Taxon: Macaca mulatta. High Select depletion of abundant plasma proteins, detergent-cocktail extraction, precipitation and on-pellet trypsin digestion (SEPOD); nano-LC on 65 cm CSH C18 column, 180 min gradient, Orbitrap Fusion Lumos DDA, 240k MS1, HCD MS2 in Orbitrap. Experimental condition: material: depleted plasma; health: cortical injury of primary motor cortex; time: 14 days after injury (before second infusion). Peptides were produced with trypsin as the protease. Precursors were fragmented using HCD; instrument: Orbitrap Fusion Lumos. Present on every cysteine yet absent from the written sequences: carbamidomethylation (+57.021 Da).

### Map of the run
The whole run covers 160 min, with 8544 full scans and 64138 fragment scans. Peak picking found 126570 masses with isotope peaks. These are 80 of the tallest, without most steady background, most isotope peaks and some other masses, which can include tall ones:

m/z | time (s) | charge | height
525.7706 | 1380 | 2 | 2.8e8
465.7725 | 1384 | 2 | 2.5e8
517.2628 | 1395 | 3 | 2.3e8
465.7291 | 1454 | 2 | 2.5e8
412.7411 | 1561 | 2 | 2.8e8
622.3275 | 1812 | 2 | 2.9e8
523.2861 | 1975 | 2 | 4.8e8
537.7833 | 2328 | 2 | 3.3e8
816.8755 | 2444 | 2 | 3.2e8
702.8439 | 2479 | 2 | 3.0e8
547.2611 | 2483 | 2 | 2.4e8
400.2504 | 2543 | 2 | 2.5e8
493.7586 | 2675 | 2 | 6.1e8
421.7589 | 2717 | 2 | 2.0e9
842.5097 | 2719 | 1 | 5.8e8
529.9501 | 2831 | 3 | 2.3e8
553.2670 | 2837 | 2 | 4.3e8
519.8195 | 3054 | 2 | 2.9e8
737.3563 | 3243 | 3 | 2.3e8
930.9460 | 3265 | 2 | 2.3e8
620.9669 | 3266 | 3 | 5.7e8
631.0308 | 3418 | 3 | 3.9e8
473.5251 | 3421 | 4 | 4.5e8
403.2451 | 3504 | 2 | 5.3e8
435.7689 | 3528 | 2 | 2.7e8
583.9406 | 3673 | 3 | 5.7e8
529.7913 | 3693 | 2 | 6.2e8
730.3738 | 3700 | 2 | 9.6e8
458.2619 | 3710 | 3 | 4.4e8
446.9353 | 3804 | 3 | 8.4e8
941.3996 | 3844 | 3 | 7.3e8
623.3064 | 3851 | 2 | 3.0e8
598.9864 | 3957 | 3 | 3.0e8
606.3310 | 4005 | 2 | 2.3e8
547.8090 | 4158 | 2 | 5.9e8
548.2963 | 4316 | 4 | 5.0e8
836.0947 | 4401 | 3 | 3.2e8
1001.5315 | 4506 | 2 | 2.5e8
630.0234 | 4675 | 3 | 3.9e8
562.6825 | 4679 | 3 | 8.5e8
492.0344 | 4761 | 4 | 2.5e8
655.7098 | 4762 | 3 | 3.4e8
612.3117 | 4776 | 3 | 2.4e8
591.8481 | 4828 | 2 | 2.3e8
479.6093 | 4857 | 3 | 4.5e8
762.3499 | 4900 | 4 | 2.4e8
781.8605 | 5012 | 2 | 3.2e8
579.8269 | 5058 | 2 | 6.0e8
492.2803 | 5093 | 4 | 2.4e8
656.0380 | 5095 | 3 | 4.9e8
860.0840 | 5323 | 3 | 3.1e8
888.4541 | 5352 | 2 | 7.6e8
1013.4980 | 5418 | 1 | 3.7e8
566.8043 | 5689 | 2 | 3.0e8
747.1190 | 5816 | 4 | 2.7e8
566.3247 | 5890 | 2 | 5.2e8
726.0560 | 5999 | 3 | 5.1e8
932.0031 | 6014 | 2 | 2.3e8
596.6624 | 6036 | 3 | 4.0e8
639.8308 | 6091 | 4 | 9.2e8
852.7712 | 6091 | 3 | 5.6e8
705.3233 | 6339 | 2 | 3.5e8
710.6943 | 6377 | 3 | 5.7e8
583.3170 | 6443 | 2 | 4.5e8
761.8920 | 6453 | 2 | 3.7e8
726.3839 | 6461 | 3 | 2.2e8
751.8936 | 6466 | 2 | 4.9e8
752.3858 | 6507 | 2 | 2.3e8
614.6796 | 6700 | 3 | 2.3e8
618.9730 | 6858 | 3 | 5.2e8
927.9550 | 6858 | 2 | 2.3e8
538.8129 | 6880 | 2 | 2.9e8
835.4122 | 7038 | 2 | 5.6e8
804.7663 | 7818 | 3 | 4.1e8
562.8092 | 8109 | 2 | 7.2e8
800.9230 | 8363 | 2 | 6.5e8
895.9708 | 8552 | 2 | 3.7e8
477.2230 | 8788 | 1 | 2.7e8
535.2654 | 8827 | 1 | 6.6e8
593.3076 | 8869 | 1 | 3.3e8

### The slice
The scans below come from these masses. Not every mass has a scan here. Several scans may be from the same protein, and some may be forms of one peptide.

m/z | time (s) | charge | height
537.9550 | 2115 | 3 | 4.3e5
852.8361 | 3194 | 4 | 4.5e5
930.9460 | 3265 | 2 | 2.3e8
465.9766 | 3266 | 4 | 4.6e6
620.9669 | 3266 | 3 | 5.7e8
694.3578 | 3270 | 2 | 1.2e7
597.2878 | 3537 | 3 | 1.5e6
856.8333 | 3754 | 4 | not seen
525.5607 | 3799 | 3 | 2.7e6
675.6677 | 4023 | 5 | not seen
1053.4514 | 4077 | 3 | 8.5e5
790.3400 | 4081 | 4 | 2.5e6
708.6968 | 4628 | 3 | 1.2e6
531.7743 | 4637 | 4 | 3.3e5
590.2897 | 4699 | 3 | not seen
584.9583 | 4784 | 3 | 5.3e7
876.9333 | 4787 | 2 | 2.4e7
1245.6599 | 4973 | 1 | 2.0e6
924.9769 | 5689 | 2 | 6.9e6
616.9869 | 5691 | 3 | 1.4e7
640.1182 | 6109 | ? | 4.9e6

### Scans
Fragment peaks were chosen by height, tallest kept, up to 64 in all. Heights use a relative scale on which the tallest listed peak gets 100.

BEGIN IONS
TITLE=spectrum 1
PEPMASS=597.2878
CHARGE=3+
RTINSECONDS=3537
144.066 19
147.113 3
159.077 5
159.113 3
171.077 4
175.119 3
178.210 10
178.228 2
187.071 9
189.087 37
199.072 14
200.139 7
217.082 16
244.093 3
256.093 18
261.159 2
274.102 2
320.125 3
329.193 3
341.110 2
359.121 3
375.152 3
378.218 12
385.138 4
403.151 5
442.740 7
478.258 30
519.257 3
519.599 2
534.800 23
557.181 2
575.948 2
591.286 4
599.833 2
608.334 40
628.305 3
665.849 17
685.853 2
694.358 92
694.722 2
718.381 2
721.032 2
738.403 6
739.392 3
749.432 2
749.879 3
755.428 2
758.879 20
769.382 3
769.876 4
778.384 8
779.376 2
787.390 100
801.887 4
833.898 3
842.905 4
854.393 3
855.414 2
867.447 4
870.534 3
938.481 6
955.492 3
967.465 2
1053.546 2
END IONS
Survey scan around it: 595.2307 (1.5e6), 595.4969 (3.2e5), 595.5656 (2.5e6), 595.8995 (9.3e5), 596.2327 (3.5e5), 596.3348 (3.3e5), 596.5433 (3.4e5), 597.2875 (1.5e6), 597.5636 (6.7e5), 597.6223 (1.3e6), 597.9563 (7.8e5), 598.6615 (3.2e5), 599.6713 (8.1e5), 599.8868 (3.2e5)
Matched peaks: y(1) +R at 175.12; y(3) +GP at 329.19; y(8) at 755.43; y(8)^2 at 378.22; y(9)^2 +E at 442.74; y(10)^2 +A at 478.26; y(11)^2 +L at 534.80; y(12)^2 +F at 608.33; y(13)^2 +D at 665.85; y(14)^2 +G at 694.36; y(15)^2 +E at 758.88; y(16)^2 +G at 787.39; b(2) +DT at 217.08; b(3) +G at 274.10; b(4) +E at 403.15; y(8)-NH3 at 738.40; y(9)-NH3 at 867.45; y(10)-NH3 at 938.48; y(15)-H2O^2 at 749.88; y(16)-H2O^2 at 778.38; b(2)-H2O at 199.07; b(3)-H2O at 256.09; b(4)-H2O at 385.14; b(6)-H2O at 557.18; a(2) at 189.09; a(4) at 375.15; parent-H2O^3 at 591.29; internal TG at 159.08; internal GE at 187.07; internal GEG at 244.09; internal FL at 261.16; internal GDF at 320.13; internal GEGD at 359.12
Peptide: DTGEGDFLAEGGGVRGPR
Confidence in the match: very strong

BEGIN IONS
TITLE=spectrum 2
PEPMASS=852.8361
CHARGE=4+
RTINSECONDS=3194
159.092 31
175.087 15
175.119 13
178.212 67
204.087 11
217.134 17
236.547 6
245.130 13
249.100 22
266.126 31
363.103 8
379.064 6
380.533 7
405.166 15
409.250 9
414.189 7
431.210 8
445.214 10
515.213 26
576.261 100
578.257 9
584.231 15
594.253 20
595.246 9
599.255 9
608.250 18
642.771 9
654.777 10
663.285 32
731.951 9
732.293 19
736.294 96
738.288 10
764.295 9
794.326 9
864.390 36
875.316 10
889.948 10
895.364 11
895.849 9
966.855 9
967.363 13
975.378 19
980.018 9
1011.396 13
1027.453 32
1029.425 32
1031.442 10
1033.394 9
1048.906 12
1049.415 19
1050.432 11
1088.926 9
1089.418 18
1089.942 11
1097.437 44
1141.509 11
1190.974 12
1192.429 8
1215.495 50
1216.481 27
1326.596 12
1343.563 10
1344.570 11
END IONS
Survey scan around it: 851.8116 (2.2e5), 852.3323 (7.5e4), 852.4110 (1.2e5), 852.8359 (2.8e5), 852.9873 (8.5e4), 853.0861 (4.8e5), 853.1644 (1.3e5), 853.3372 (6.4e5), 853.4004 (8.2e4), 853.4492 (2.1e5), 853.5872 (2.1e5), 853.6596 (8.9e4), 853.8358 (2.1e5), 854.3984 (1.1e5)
Matched peaks: y(1) +R at 175.12; y(5) at 576.26; y(6) +C at 736.29; y(7) +K at 864.39; y(8) +Y at 1027.45; y(9) +N at 1141.51; y(10) +W[Oxidation] at 1343.56; y(12)^2 +ED at 794.33; y(14)^2 +SD at 895.36; y(15)^2 +C at 975.38; y(16)^2 +F at 1048.91; y(17)^2 +P at 1097.44; y(17)^3 at 731.95; b(2) +HQ at 266.13; b(5) +SAC at 584.23; b(9) at 1029.43; b(9)^2 at 515.21; b(10) +W at 1215.50; b(10)^2 at 608.25; b(17)^2 at 1033.39; y(10)-H2O^2 at 663.29; y(15)-NH3^2 at 966.86; y(17)-NH3^2 at 1088.93; b(2)-NH3 at 249.10; b(4)-NH3^2 at 204.09; b(9)-H2O at 1011.40; b(10)-H2O^2 at 599.26; b(16)-NH3^2 at 967.36; internal PF-CO at 217.13; internal PF at 245.13; internal CSD at 363.10; internal PFC at 405.17; internal WPF at 431.21; immonium W at 159.09; y(16)^2 13C at 1049.42; y(17)-NH3^2 13C at 1089.42; y(10) 13C at 1344.57
Peptide: HQSACKDSDWPFCSDEDW[Oxidation]NYKCPSGCR
Confidence in the match: strong

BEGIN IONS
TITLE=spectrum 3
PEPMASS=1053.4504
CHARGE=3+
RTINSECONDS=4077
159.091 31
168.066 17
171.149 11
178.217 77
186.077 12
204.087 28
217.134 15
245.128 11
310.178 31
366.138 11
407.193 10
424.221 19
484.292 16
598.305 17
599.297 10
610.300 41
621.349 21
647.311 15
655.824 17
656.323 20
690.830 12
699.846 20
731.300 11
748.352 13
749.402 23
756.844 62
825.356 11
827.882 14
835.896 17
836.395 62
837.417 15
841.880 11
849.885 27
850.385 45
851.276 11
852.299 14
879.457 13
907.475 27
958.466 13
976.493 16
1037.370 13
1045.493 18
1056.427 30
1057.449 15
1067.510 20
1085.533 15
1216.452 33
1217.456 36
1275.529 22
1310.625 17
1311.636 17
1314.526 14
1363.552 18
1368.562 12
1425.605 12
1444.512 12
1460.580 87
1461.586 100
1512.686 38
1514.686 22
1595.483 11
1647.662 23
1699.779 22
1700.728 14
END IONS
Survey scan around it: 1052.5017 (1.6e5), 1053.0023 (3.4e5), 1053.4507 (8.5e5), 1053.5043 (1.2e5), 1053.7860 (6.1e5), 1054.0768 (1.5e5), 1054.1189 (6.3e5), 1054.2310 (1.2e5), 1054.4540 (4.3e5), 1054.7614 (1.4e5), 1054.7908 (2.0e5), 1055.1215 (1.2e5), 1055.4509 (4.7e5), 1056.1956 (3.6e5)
Matched peaks: y(2) +YK at 310.18; y(3) +N at 424.22; y(4) +W at 610.30; y(8) at 1056.43; y(9) +C at 1216.45; y(10) +F at 1363.55; y(11) +P at 1460.58; b(4) at 484.29; b(5) +H at 621.35; b(6) +Q at 749.40; b(8) +SA at 907.48; b(9) +C at 1067.51; b(10)^2 +K at 598.31; b(11) +D at 1310.63; b(11)^2 at 655.82; b(13) +SD at 1512.69; b(13)^2 at 756.84; b(14)^2 +W at 849.89; y(3)-NH3 at 407.19; b(11)-NH3^2 at 647.31; b(12)-NH3^2 at 690.83; a(2) at 171.15; internal PF-CO at 217.13; internal PF at 245.13; immonium W at 159.09; b(11)^2 13C at 656.32; b(14)^2 13C at 850.39; y(9) 13C at 1217.46; b(11) 13C at 1311.64; y(11) 13C at 1461.59
Peptide: VVERHQSACKDSDWPFCSDEDWNYK
Confidence in the match: very strong

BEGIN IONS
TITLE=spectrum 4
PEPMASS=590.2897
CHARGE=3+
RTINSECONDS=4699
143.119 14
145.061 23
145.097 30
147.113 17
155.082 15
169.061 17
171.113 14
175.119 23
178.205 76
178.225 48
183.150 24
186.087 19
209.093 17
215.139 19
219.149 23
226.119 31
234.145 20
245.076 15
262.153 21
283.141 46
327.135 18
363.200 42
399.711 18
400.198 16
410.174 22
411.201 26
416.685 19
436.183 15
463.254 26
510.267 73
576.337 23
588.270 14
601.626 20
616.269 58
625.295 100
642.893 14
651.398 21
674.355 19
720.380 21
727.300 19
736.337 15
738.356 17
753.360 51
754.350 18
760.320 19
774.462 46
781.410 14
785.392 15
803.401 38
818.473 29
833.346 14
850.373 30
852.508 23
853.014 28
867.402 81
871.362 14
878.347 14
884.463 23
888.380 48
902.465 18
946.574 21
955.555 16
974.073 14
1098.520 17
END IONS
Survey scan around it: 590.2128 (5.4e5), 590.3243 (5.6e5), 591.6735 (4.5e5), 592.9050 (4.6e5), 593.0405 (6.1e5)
Matched peaks: y(1) +R at 175.12; y(2) +S at 262.15; y(3) +T at 363.20; y(4) +F at 510.27; y(5) +D at 625.30; y(6) +Q at 753.36; y(7) +N at 867.40; b(6) at 674.36; b(7) +E at 803.40; b(8) +V at 902.47; b(13)^2 at 754.35; y(6)-NH3 at 736.34; y(7)-NH3 at 850.37; y(13)-H2O^2 at 738.36; b(7)-H2O at 785.39; b(8)-H2O at 884.46
Peptide: M[Oxidation]KGLIDEVNQDFTSR
Confidence in the match: very strong

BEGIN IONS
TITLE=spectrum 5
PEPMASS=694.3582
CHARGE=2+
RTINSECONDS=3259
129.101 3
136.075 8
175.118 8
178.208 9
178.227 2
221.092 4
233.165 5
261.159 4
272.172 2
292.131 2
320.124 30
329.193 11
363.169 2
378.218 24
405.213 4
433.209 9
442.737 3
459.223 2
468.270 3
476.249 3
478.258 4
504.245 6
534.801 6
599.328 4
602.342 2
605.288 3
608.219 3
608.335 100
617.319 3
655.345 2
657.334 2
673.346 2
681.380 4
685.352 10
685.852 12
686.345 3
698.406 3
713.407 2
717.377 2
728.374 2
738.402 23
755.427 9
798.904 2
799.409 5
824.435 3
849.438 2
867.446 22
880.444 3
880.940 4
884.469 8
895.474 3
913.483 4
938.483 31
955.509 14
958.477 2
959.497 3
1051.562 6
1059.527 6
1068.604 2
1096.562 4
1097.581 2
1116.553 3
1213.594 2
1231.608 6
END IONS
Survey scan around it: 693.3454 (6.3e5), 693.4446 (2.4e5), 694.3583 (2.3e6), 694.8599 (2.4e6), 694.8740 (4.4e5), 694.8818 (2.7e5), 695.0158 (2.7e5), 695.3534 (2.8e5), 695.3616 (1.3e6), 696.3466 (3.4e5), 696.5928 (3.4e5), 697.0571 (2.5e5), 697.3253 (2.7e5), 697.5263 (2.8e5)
Relative to scan 1, this peptide measures about 402.14 Da lighter. The peaks in common include that scan's y(1), y(3), y(8), y(8)^2, y(9)^2, y(10)^2, y(11)^2 and y(12)^2.
Matched peaks: y(1) +R at 175.12; y(2) +P at 272.17; y(3) +G at 329.19; y(7) at 698.41; y(8) +G at 755.43; y(8)^2 at 378.22; y(9) +E at 884.47; y(9)^2 at 442.74; y(10) +A at 955.51; y(10)^2 at 478.26; y(11)^2 +L at 534.80; y(12)^2 +F at 608.34; b(3) +GDF at 320.12; b(4) +L at 433.21; b(5) +A at 504.25; b(11) at 1059.53; b(12) +G at 1116.55; b(13) +P at 1213.59; y(4)-NH3 at 468.27; y(7)-NH3 at 681.38; y(8)-NH3 at 738.40; y(9)-NH3 at 867.45; y(10)-NH3 at 938.48; y(11)-NH3 at 1051.56; y(12)-H2O^2 at 599.33; y(13)-NH3^2 at 657.33; a(3) at 292.13; a(4) at 405.21; a(5) at 476.25; parent-H2O^2 at 685.35; parent-NH3^2 at 685.85; internal FL-CO at 233.17; internal FL at 261.16
Peptide: GDFLAEGGGVRGPR
Confidence in the match: very strong

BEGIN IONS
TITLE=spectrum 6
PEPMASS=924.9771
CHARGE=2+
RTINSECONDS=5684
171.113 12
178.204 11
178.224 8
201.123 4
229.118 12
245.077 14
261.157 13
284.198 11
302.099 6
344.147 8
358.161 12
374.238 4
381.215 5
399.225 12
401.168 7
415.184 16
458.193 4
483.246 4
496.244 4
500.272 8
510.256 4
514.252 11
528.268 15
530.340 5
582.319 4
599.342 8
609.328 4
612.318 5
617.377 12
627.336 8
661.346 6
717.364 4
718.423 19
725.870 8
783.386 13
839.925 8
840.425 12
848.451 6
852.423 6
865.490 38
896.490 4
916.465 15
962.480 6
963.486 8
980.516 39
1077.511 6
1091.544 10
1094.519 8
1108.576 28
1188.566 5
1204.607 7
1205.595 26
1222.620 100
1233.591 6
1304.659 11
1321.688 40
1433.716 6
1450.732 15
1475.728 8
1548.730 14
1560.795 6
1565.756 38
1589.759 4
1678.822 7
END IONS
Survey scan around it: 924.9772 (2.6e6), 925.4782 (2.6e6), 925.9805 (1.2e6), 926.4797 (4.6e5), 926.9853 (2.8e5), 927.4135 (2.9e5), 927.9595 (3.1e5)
Matched peaks: y(2) +NK at 261.16; y(3) +I at 374.24; y(4) +R at 530.34; y(5) +S at 617.38; y(6) +T at 718.42; y(7) +F at 865.49; y(8) +D at 980.52; y(9) +Q at 1108.58; y(10) +N at 1222.62; y(11) +V at 1321.69; y(11)^2 at 661.35; y(12) +E at 1450.73; y(12)^2 at 725.87; y(13) +D at 1565.76; y(13)^2 at 783.39; y(14)^2 +I at 839.93; b(2) +GL at 171.11; b(3) +I at 284.20; b(4) +D at 399.23; b(5) +E at 528.27; b(6) +V at 627.34; b(13) at 1475.73; y(8)-NH3 at 963.49; y(9)-NH3 at 1091.54; y(10)-H2O at 1204.61; y(10)-NH3 at 1205.60; y(11)-NH3 at 1304.66; y(12)-NH3 at 1433.72; y(12)-NH3^2 at 717.36; y(13)-NH3 at 1548.73; b(4)-H2O at 381.22; b(5)-H2O at 510.26; b(6)-H2O at 609.33; a(5) at 500.27; a(6) at 599.34; parent-NH3^2 at 916.47; internal ID-CO at 201.12; internal ID at 229.12; internal DE at 245.08; internal DEV at 344.15; internal IDE at 358.16; internal DEVN at 458.19; y(14)^2 13C at 840.43
Peptide: GLIDEVNQDFTSRINK
Confidence in the match: very strong

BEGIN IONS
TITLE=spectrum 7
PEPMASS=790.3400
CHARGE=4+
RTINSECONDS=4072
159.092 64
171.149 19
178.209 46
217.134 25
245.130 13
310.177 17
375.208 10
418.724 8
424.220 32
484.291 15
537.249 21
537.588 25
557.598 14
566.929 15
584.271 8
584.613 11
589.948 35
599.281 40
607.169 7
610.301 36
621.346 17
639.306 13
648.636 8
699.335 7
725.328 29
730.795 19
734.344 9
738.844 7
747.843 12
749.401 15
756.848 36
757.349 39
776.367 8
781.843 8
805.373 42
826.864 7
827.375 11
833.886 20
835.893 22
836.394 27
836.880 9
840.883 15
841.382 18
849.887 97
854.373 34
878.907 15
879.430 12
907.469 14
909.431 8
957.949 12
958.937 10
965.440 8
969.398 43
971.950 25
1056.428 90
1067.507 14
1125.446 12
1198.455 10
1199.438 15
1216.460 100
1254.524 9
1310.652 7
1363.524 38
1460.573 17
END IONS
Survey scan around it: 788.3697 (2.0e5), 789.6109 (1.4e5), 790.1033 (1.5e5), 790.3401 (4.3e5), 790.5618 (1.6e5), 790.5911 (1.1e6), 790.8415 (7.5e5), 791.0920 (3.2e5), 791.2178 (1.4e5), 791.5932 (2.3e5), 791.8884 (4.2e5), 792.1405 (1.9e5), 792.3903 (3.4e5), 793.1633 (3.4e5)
The same neutral mass as scan 3, at another charge and at about the same time. Shared peaks include that scan's b(14)^2, y(2), y(3), y(4), y(8), y(9), y(10) and y(11).
Matched peaks: y(2) +YK at 310.18; y(3) +N at 424.22; y(4) +W at 610.30; y(5) +D at 725.33; y(6) +E at 854.37; y(7) +D at 969.40; y(8) +S at 1056.43; y(9) +C at 1216.46; y(10) +F at 1363.52; y(11) +P at 1460.57; y(11)^2 at 730.80; b(4) at 484.29; b(5) +H at 621.35; b(6) +Q at 749.40; b(6)^2 at 375.21; b(7)^2 +S at 418.72; b(8) +A at 907.47; b(9) +C at 1067.51; b(12)^2 +KDS at 699.34; b(13)^2 +D at 756.85; b(14)^2 +W at 849.89; b(14)^3 at 566.93; b(15)^3 +P at 599.28; b(16)^2 +F at 971.95; y(9)-H2O at 1198.46; y(9)-NH3 at 1199.44; b(13)-H2O^2 at 747.84; b(14)-H2O^2 at 840.88; b(14)-NH3^2 at 841.38; a(2) at 171.15; internal PF-CO at 217.13; internal PF at 245.13; immonium W at 159.09; b(13)^2 13C at 757.35
Peptide: VVERHQSACKDSDWPFCSDEDWNYK
Confidence in the match: very strong

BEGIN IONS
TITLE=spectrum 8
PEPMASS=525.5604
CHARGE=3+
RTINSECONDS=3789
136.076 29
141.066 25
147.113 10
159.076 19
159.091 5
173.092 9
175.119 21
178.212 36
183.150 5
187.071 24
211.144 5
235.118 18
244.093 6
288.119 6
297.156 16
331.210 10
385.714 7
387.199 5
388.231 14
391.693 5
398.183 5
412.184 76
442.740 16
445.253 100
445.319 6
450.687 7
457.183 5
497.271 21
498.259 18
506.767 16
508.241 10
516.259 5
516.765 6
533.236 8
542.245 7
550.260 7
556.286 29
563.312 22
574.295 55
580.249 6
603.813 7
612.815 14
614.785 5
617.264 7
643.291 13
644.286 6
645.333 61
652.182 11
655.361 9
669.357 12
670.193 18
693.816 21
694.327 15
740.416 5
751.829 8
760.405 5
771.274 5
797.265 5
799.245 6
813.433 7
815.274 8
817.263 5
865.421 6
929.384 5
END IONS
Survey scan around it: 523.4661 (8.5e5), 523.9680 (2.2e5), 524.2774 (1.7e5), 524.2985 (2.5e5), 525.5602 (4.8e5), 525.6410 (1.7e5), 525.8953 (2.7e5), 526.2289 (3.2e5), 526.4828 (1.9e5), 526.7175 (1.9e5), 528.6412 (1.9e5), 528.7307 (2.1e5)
Matched peaks: y(1) +R at 175.12; y(3) +GV at 331.21; y(4) +G at 388.23; y(5) +G at 445.25; y(6) +E at 574.30; y(7) +A at 645.33; y(13)^2 at 644.29; b(2) +AD at 187.07; b(3) +T at 288.12; b(7) at 670.19; b(8) +F at 817.26; y(6)-H2O at 556.29; b(7)-H2O at 652.18; b(8)-H2O at 799.25; a(2) at 159.08; internal EGG at 244.09
Peptide: ADTGEGDFLAEGGGVR and an aluminium ion in place of three protons (+23.958 Da), position not fixed by the fragments
Confidence in the match: strong

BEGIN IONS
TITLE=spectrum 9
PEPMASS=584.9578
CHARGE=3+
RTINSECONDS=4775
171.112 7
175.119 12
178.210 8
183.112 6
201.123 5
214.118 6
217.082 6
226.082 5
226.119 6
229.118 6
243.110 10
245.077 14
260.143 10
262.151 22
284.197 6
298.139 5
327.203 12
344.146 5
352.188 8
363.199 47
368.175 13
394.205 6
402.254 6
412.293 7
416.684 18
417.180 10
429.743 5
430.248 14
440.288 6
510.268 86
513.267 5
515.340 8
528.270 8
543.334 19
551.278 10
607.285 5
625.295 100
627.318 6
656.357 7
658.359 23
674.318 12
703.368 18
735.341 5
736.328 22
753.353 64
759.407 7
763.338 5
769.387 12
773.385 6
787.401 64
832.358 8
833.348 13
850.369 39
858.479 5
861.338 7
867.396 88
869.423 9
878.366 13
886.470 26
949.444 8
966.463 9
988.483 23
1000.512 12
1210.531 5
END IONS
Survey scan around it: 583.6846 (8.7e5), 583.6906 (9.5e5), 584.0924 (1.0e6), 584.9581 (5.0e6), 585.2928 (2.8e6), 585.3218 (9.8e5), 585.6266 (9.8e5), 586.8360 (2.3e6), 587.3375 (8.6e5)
Compared with scan 4, the neutral mass is about 16.00 Da lighter. Recurring here: that scan's y(1), y(2), y(3), y(4), y(5), y(6) and y(7). Moved by the same mass: scan 4's b(6) to 658.36, b(7) to 787.40, b(8) to 886.47.
Matched peaks: y(1) +R at 175.12; y(2) +S at 262.15; y(3) +T at 363.20; y(4) +F at 510.27; y(5) +D at 625.30; y(6) +Q at 753.35; y(7) +N at 867.40; y(8) +V at 966.46; y(10) +DE at 1210.53; b(2) +MK at 260.14; b(4) +GL at 430.25; b(5) +I at 543.33; b(6) +D at 658.36; b(7) +E at 787.40; b(7)^2 at 394.21; b(8) +V at 886.47; b(9) +N at 1000.51; y(5)-H2O at 607.29; y(6)-H2O at 735.34; y(6)-NH3 at 736.33; y(6)-H2O^2 at 368.18; y(7)-NH3 at 850.37; y(8)-NH3 at 949.44; b(7)-H2O at 769.39; a(4) at 402.25; a(5) at 515.34; a(7) at 759.41; a(8) at 858.48; internal GL at 171.11; internal ID-CO at 201.12; internal VN at 214.12; internal DE-CO at 217.08; internal ID at 229.12; internal NQ at 243.11; internal DE at 245.08; internal GLI at 284.20; internal DEV at 344.15; internal KGLI at 412.29
Peptide: MKGLIDEVNQDFTSR
Confidence in the match: very strong

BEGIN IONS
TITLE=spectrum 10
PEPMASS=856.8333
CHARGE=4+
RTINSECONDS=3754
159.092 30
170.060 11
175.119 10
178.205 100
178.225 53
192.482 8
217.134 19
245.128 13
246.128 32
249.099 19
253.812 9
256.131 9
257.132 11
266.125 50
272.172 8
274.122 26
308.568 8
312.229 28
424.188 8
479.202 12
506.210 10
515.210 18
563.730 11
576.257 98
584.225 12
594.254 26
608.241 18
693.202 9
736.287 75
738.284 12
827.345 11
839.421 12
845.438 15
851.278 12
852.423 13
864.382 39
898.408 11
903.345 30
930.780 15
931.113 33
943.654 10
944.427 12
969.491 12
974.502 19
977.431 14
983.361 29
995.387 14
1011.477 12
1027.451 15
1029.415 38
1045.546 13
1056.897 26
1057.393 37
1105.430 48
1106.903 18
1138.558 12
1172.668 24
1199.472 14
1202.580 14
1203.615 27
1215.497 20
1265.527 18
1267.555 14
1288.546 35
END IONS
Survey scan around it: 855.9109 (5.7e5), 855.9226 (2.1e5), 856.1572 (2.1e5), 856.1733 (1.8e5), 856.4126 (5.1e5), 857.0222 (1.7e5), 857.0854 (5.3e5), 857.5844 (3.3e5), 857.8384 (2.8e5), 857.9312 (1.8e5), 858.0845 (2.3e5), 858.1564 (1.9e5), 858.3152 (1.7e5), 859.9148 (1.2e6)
Compared with scan 2, the neutral mass is about 15.99 Da heavier. Shared peaks include scan 2's b(9)^2, b(10), b(10)^2, y(1), y(5), y(6), y(7) and y(8). Moved by the same mass, divided by the ion's charge: that scan's y(14)^2 to 903.35, y(15)^2 to 983.36, y(16)^2 to 1056.90, y(17)^2 to 1105.43.
Matched peaks: y(1) +R at 175.12; y(4) +SGC at 479.20; y(5) +P at 576.26; y(6) +C at 736.29; y(7) +K at 864.38; y(8) +Y at 1027.45; y(14)^2 at 903.35; y(15)^2 +C at 983.36; y(16)^2 +F at 1056.90; y(17)^2 +P at 1105.43; b(2) +HQ at 266.13; b(4) +SA at 424.19; b(5) +C at 584.23; b(7) +KD at 827.35; b(9) +SD at 1029.42; b(9)^2 at 515.21; b(10) +W at 1215.50; b(10)^2 at 608.24; b(2)-NH3 at 249.10; internal PF-CO at 217.13; internal PF at 245.13; immonium W at 159.09; y(16)^2 13C at 1057.39
Peptide: HQSACKDSDWPFCSDEDW[Dioxidation]NYKCPSGCR
Confidence in the match: moderate

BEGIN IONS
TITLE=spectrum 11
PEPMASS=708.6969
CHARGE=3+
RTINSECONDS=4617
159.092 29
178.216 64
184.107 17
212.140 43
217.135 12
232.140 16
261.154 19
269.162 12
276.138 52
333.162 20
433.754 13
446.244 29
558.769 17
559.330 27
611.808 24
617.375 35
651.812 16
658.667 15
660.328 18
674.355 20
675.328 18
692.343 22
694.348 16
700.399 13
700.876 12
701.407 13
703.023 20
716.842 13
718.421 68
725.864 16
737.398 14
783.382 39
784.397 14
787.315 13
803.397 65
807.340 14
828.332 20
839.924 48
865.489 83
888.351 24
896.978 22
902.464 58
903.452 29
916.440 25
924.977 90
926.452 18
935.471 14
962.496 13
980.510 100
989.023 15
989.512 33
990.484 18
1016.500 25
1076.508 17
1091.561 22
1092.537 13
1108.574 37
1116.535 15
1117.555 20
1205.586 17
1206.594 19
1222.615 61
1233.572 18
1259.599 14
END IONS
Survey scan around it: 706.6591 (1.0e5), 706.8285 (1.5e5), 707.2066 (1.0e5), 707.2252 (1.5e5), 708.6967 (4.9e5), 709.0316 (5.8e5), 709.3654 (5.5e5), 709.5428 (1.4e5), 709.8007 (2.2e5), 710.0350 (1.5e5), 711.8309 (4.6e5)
Relative to scan 4, this peptide measures about 355.22 Da heavier. Recurring here: that scan's b(6), b(7) and b(8). Moved by the same mass: that scan's y(2) to 617.38 (y(5) here), y(3) to 718.42 (y(6) here), y(4) to 865.49 (y(7) here), y(5) to 980.51 (y(8) here), y(6) to 1108.57 (y(9) here).
Matched peaks: y(2) +NK at 261.15; y(5) +SRI at 617.38; y(6) +T at 718.42; y(7) +F at 865.49; y(8) +D at 980.51; y(9) +Q at 1108.57; y(10) +N at 1222.62; y(10)^2 at 611.81; y(12)^2 +EV at 725.86; y(13)^2 +D at 783.38; y(14)^2 +I at 839.92; y(16)^2 +GL at 924.98; y(17)^2 +K at 989.02; b(2) +M[Oxidation]K at 276.14; b(3) +G at 333.16; b(4) +L at 446.24; b(5) +I at 559.33; b(6) +D at 674.36; b(7) +E at 803.40; b(8) +V at 902.46; b(9) +N at 1016.50; b(11) +QD at 1259.60; y(10)-NH3 at 1205.59; b(2)-CH4SO at 212.14; b(3)-CH4SO at 269.16; parent-NH3^3 at 703.02; y(10)-NH3 13C at 1206.59
Peptide: M[Oxidation]KGLIDEVNQDFTSRINK
Confidence in the match: very strong

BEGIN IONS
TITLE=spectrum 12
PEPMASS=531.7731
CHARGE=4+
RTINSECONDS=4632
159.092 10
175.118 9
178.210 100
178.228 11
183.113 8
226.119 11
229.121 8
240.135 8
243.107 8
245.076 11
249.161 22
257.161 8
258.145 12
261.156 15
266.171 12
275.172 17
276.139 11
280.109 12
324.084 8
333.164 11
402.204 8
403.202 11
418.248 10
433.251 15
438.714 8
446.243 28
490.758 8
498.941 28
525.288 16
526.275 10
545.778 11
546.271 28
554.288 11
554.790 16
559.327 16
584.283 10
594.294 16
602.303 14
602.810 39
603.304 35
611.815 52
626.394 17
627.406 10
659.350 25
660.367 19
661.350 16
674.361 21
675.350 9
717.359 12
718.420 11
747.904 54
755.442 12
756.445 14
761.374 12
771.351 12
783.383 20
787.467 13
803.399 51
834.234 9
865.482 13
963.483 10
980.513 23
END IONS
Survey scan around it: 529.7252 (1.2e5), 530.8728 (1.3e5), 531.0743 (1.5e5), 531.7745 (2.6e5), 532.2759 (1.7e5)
Same neutral mass as scan 11, at another charge and at about the same time. Recurring here: that scan's b(6), b(7), y(2), y(6), y(7), y(8), y(10)^2 and y(13)^2.
Matched peaks: y(2) +NK at 261.16; y(6) at 718.42; y(7) +F at 865.48; y(7)^2 at 433.25; y(8) +D at 980.51; y(8)^2 at 490.76; y(9)^2 +Q at 554.79; y(10)^2 +N at 611.82; y(11)^2 +V at 661.35; y(13)^2 +DE at 783.38; b(2) +M[Oxidation]K at 276.14; b(3) +G at 333.16; b(4) +L at 446.24; b(5) +I at 559.33; b(6) +D at 674.36; b(7) +E at 803.40; b(7)^2 at 402.20; b(15)^3 at 584.28; y(4)-NH3^2 at 257.16; y(8)-NH3 at 963.48; y(9)-H2O^2 at 545.78; y(9)-NH3^2 at 546.27; y(10)-H2O^2 at 602.81; y(10)-NH3^2 at 603.30; y(12)-NH3^2 at 717.36; a(4) at 418.25; internal ID at 229.12; internal NQ at 243.11; internal DE at 245.08
Peptide: M[Oxidation]KGLIDEVNQDFTSRINK
Confidence in the match: very strong

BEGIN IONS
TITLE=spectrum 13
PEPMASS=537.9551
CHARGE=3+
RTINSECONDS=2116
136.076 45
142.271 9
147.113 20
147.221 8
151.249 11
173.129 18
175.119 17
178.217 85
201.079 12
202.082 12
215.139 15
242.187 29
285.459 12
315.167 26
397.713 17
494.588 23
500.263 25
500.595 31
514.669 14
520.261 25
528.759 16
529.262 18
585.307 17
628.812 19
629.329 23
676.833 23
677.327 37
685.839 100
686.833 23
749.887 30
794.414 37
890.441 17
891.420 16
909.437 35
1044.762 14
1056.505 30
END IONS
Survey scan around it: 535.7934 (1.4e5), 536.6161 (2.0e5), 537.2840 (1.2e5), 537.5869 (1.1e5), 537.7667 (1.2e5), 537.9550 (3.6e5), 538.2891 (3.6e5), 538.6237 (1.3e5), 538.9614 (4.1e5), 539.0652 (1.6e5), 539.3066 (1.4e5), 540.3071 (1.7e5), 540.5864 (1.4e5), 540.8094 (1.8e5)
Matched peaks: y(1) +K at 147.11; y(6) at 794.41; y(6)^2 at 397.71; y(7) +D at 909.44; y(8) +F at 1056.51; y(8)^2 at 528.76; y(9)^2 +L at 585.31; y(10)^2 +S at 628.81; y(11)^2 +N at 685.84; y(12)^2 +K at 749.89; y(12)^3 at 500.26; b(2) +LK at 242.19; y(7)-H2O at 891.42; y(11)-H2O^2 at 676.83; y(11)-NH3^2 at 677.33; internal NS at 202.08; internal NSL at 315.17; immonium Y at 136.08; y(12)^3 13C at 500.60; y(8)^2 13C at 529.26
Peptide: LKNSLFDYQKNNK
Confidence in the match: very strong

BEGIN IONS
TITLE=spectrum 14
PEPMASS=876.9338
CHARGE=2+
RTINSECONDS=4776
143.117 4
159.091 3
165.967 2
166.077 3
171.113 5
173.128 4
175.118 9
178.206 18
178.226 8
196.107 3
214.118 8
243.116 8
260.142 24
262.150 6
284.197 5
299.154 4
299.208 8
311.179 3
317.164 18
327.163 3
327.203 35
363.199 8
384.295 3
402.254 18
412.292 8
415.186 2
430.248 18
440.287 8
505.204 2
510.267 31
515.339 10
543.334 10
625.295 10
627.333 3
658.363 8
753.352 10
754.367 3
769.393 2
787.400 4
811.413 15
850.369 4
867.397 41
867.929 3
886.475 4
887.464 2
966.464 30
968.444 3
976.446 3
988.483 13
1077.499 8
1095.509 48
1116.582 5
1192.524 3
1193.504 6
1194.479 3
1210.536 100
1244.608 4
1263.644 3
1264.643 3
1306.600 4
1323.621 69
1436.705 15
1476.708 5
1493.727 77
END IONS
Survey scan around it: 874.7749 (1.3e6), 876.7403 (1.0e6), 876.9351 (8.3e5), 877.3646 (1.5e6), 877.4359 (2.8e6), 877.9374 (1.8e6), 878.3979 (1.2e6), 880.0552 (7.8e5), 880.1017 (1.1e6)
The same neutral mass as scan 9, at another charge and at about the same time. The peaks in common include scan 9's y(2), y(3), y(4), y(5), y(6), y(7), y(8) and y(10).
Matched peaks: y(1) +R at 175.12; y(2) +S at 262.15; y(3) +T at 363.20; y(4) +F at 510.27; y(5) +D at 625.30; y(6) +Q at 753.35; y(7) +N at 867.40; y(8) +V at 966.46; y(9) +E at 1095.51; y(10) +D at 1210.54; y(11) +I at 1323.62; y(12) +L at 1436.71; y(13) +G at 1493.73; y(14)^2 +K at 811.41; b(2) +MK at 260.14; b(3) +G at 317.16; b(4) +L at 430.25; b(5) +I at 543.33; b(6) +D at 658.36; b(7) +E at 787.40; b(8) +V at 886.48; y(7)-NH3 at 850.37; y(9)-H2O at 1077.50; y(10)-H2O at 1192.52; y(10)-NH3 at 1193.50; y(11)-NH3 at 1306.60; y(13)-NH3 at 1476.71; b(2)-NH3 at 243.12; b(3)-H2O at 299.15; b(7)-H2O at 769.39; a(4) at 402.25; a(5) at 515.34; parent-H2O^2 at 867.93; internal GL-CO at 143.12; internal GL at 171.11; internal VN at 214.12; internal GLI at 284.20; internal KGL at 299.21; internal KGLI at 412.29; internal NQDF at 505.20
Peptide: MKGLIDEVNQDFTSR
Confidence in the match: very strong

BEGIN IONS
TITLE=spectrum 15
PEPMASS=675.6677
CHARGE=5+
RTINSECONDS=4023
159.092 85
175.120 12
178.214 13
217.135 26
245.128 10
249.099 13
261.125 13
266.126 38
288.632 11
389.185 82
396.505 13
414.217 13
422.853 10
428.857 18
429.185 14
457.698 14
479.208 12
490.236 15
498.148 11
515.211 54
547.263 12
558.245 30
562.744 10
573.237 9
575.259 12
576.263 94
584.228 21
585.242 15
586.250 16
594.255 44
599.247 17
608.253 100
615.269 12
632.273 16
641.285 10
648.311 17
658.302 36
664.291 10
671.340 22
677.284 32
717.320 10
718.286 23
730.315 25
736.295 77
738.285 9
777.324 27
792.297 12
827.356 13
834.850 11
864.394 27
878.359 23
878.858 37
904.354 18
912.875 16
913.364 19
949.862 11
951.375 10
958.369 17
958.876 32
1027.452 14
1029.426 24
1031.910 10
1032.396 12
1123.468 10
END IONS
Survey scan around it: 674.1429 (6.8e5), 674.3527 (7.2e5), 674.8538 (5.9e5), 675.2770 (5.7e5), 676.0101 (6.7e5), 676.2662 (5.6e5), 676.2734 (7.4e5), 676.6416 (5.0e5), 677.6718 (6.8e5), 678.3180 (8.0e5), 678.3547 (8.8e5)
Compared with scan 2, this peptide measures about 34.01 Da lighter. Shared peaks include that scan's b(9), b(9)^2, b(10)^2, y(1), y(5), y(6), y(7) and y(8). Shifted by that mass, divided by the ion's charge: that scan's y(12)^2 to 777.32, y(14)^2 to 878.36, y(15)^2 to 958.37, y(16)^2 to 1031.91.
Matched peaks: y(1) +R at 175.12; y(4) +SGC at 479.21; y(5) +P at 576.26; y(5)^2 at 288.63; y(6) +C at 736.30; y(7) +K at 864.39; y(8) +Y at 1027.45; y(10)^2 +WN at 664.29; y(12)^2 +ED[Dehydrated] at 777.32; y(13)^2 +D at 834.85; y(14)^2 +S at 878.36; y(15)^2 +C at 958.37; y(16)^2 +F at 1031.91; b(2) +HQ at 266.13; b(5) +SAC at 584.23; b(7) +KD at 827.36; b(8)^2 +S at 457.70; b(9) +D at 1029.43; b(9)^2 at 515.21; b(10)^2 +W at 608.25; b(12)^2 +PF at 730.32; y(5)-H2O at 558.25; y(6)-H2O at 718.29; y(9)-H2O at 1123.47; y(9)-NH3^2 at 562.74; y(15)-NH3^2 at 949.86; b(2)-NH3 at 249.10; b(10)-H2O^2 at 599.25; immonium W at 159.09; y(14)^2 13C at 878.86; y(15)^2 13C at 958.88
Peptide: HQSACKDSDWPFCSDED[Dehydrated]WNYKCPSGCR
Confidence in the match: weak
Competing matches: HQSACKDSDWPFCSDE[Dehydrated]DWNYKCPSGCR (very weak); HQSACKDSDWPFCSD[Dehydrated]EDWNYKCPSGCR (very weak)
Positional isomers that this scan does not fully resolve.

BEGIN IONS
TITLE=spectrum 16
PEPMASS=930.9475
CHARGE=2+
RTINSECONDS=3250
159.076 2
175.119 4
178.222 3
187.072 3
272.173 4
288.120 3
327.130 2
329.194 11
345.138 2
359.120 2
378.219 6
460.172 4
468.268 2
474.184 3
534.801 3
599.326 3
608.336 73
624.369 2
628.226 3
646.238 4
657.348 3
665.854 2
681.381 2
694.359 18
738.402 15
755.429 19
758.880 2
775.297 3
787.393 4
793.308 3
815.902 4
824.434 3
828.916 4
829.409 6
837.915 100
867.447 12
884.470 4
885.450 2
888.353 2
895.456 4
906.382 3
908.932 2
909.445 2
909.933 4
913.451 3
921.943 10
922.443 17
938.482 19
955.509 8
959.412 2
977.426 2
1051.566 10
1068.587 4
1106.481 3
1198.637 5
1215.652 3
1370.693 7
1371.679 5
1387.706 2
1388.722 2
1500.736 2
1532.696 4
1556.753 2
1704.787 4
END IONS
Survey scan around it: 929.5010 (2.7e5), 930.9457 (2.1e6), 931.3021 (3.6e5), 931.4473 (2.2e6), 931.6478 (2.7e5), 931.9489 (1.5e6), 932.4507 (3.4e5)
Against scan 1, this peptide measures about 71.04 Da heavier. Recurring here: scan 1's y(3), y(8), y(11)^2, y(12)^2, y(13)^2, y(14)^2, y(15)^2 and y(16)^2. Shifted by that mass: scan 1's b(2) to 288.12 (b(3) here), b(3) to 345.14 (b(4) here), b(4) to 474.18 (b(5) here).
Matched peaks: y(1) +R at 175.12; y(2) +P at 272.17; y(3) +G at 329.19; y(8) at 755.43; y(9) +E at 884.47; y(10) +A at 955.51; y(11) +L at 1068.59; y(11)^2 at 534.80; y(12) +F at 1215.65; y(12)^2 at 608.34; y(13)^2 +D at 665.85; y(14) +G at 1387.71; y(14)^2 at 694.36; y(15)^2 +E at 758.88; y(16)^2 +G at 787.39; y(17)^2 +T at 837.92; b(2) +AD at 187.07; b(3) +T at 288.12; b(4) +G at 345.14; b(5) +E at 474.18; b(7) +GD at 646.24; b(8) +F at 793.31; b(9) +L at 906.38; b(10) +A at 977.43; b(11) +E at 1106.48; b(16) at 1532.70; y(4)-NH3 at 468.27; y(7)-NH3 at 681.38; y(8)-NH3 at 738.40; y(9)-NH3 at 867.45; y(10)-NH3 at 938.48; y(11)-NH3 at 1051.57; y(12)-NH3 at 1198.64; y(12)-H2O^2 at 599.33; y(14)-NH3 at 1370.69; y(16)-NH3 at 1556.75; y(17)-H2O^2 at 828.92; y(17)-NH3^2 at 829.41; b(4)-H2O at 327.13; b(7)-H2O at 628.23; b(8)-H2O at 775.30; b(10)-H2O at 959.41; a(2) at 159.08; parent-H2O^2 at 921.94; parent-NH3^2 at 922.44; internal GEGD at 359.12
Peptide: ADTGEGDFLAEGGGVRGPR
Confidence in the match: very strong

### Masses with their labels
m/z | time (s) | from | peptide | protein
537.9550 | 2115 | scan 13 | LKNSLFDYQKNNK | FGA
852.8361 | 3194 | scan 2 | HQSACKDSDWPFCSDEDW[Oxidation]NYKCPSGCR | FGA
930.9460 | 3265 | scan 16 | ADTGEGDFLAEGGGVRGPR | FGA
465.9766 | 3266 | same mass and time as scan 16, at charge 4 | ADTGEGDFLAEGGGVRGPR | FGA
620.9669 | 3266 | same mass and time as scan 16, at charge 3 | ADTGEGDFLAEGGGVRGPR | FGA
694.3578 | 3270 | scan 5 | GDFLAEGGGVRGPR | FGA
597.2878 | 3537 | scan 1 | DTGEGDFLAEGGGVRGPR | FGA
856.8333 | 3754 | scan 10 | HQSACKDSDWPFCSDEDW[Dioxidation]NYKCPSGCR (uncertain) | FGA, if the peptide is right
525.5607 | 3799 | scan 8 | ADTGEGDFLAEGGGVR, carrying an aluminium ion in place of three protons (+23.958 Da) at an undetermined site | FGA
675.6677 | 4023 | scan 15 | HQSACKDSDWPFCSDED[Dehydrated]WNYKCPSGCR (site uncertain) | FGA
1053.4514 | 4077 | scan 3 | VVERHQSACKDSDWPFCSDEDWNYK | FGA
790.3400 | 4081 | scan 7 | VVERHQSACKDSDWPFCSDEDWNYK | FGA
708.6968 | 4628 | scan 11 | M[Oxidation]KGLIDEVNQDFTSRINK | FGA
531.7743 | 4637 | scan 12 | M[Oxidation]KGLIDEVNQDFTSRINK | FGA
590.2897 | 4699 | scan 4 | M[Oxidation]KGLIDEVNQDFTSR | FGA
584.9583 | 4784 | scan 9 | MKGLIDEVNQDFTSR | FGA
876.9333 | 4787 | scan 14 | MKGLIDEVNQDFTSR | FGA
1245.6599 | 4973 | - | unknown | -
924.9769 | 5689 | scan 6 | GLIDEVNQDFTSRINK | FGA
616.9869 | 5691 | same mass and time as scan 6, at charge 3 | GLIDEVNQDFTSRINK | FGA
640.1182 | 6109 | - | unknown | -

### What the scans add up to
- Scans 1, 2, 3, 4, 5, 6, 7, 8, 9, 11, 12, 13, 14, 15 and 16: 10 peptides of Fibrinogen alpha chain (FGA, F6UZ60). These scans cover residues 47-127 of its 928 residues. Scan 10 may belong here too.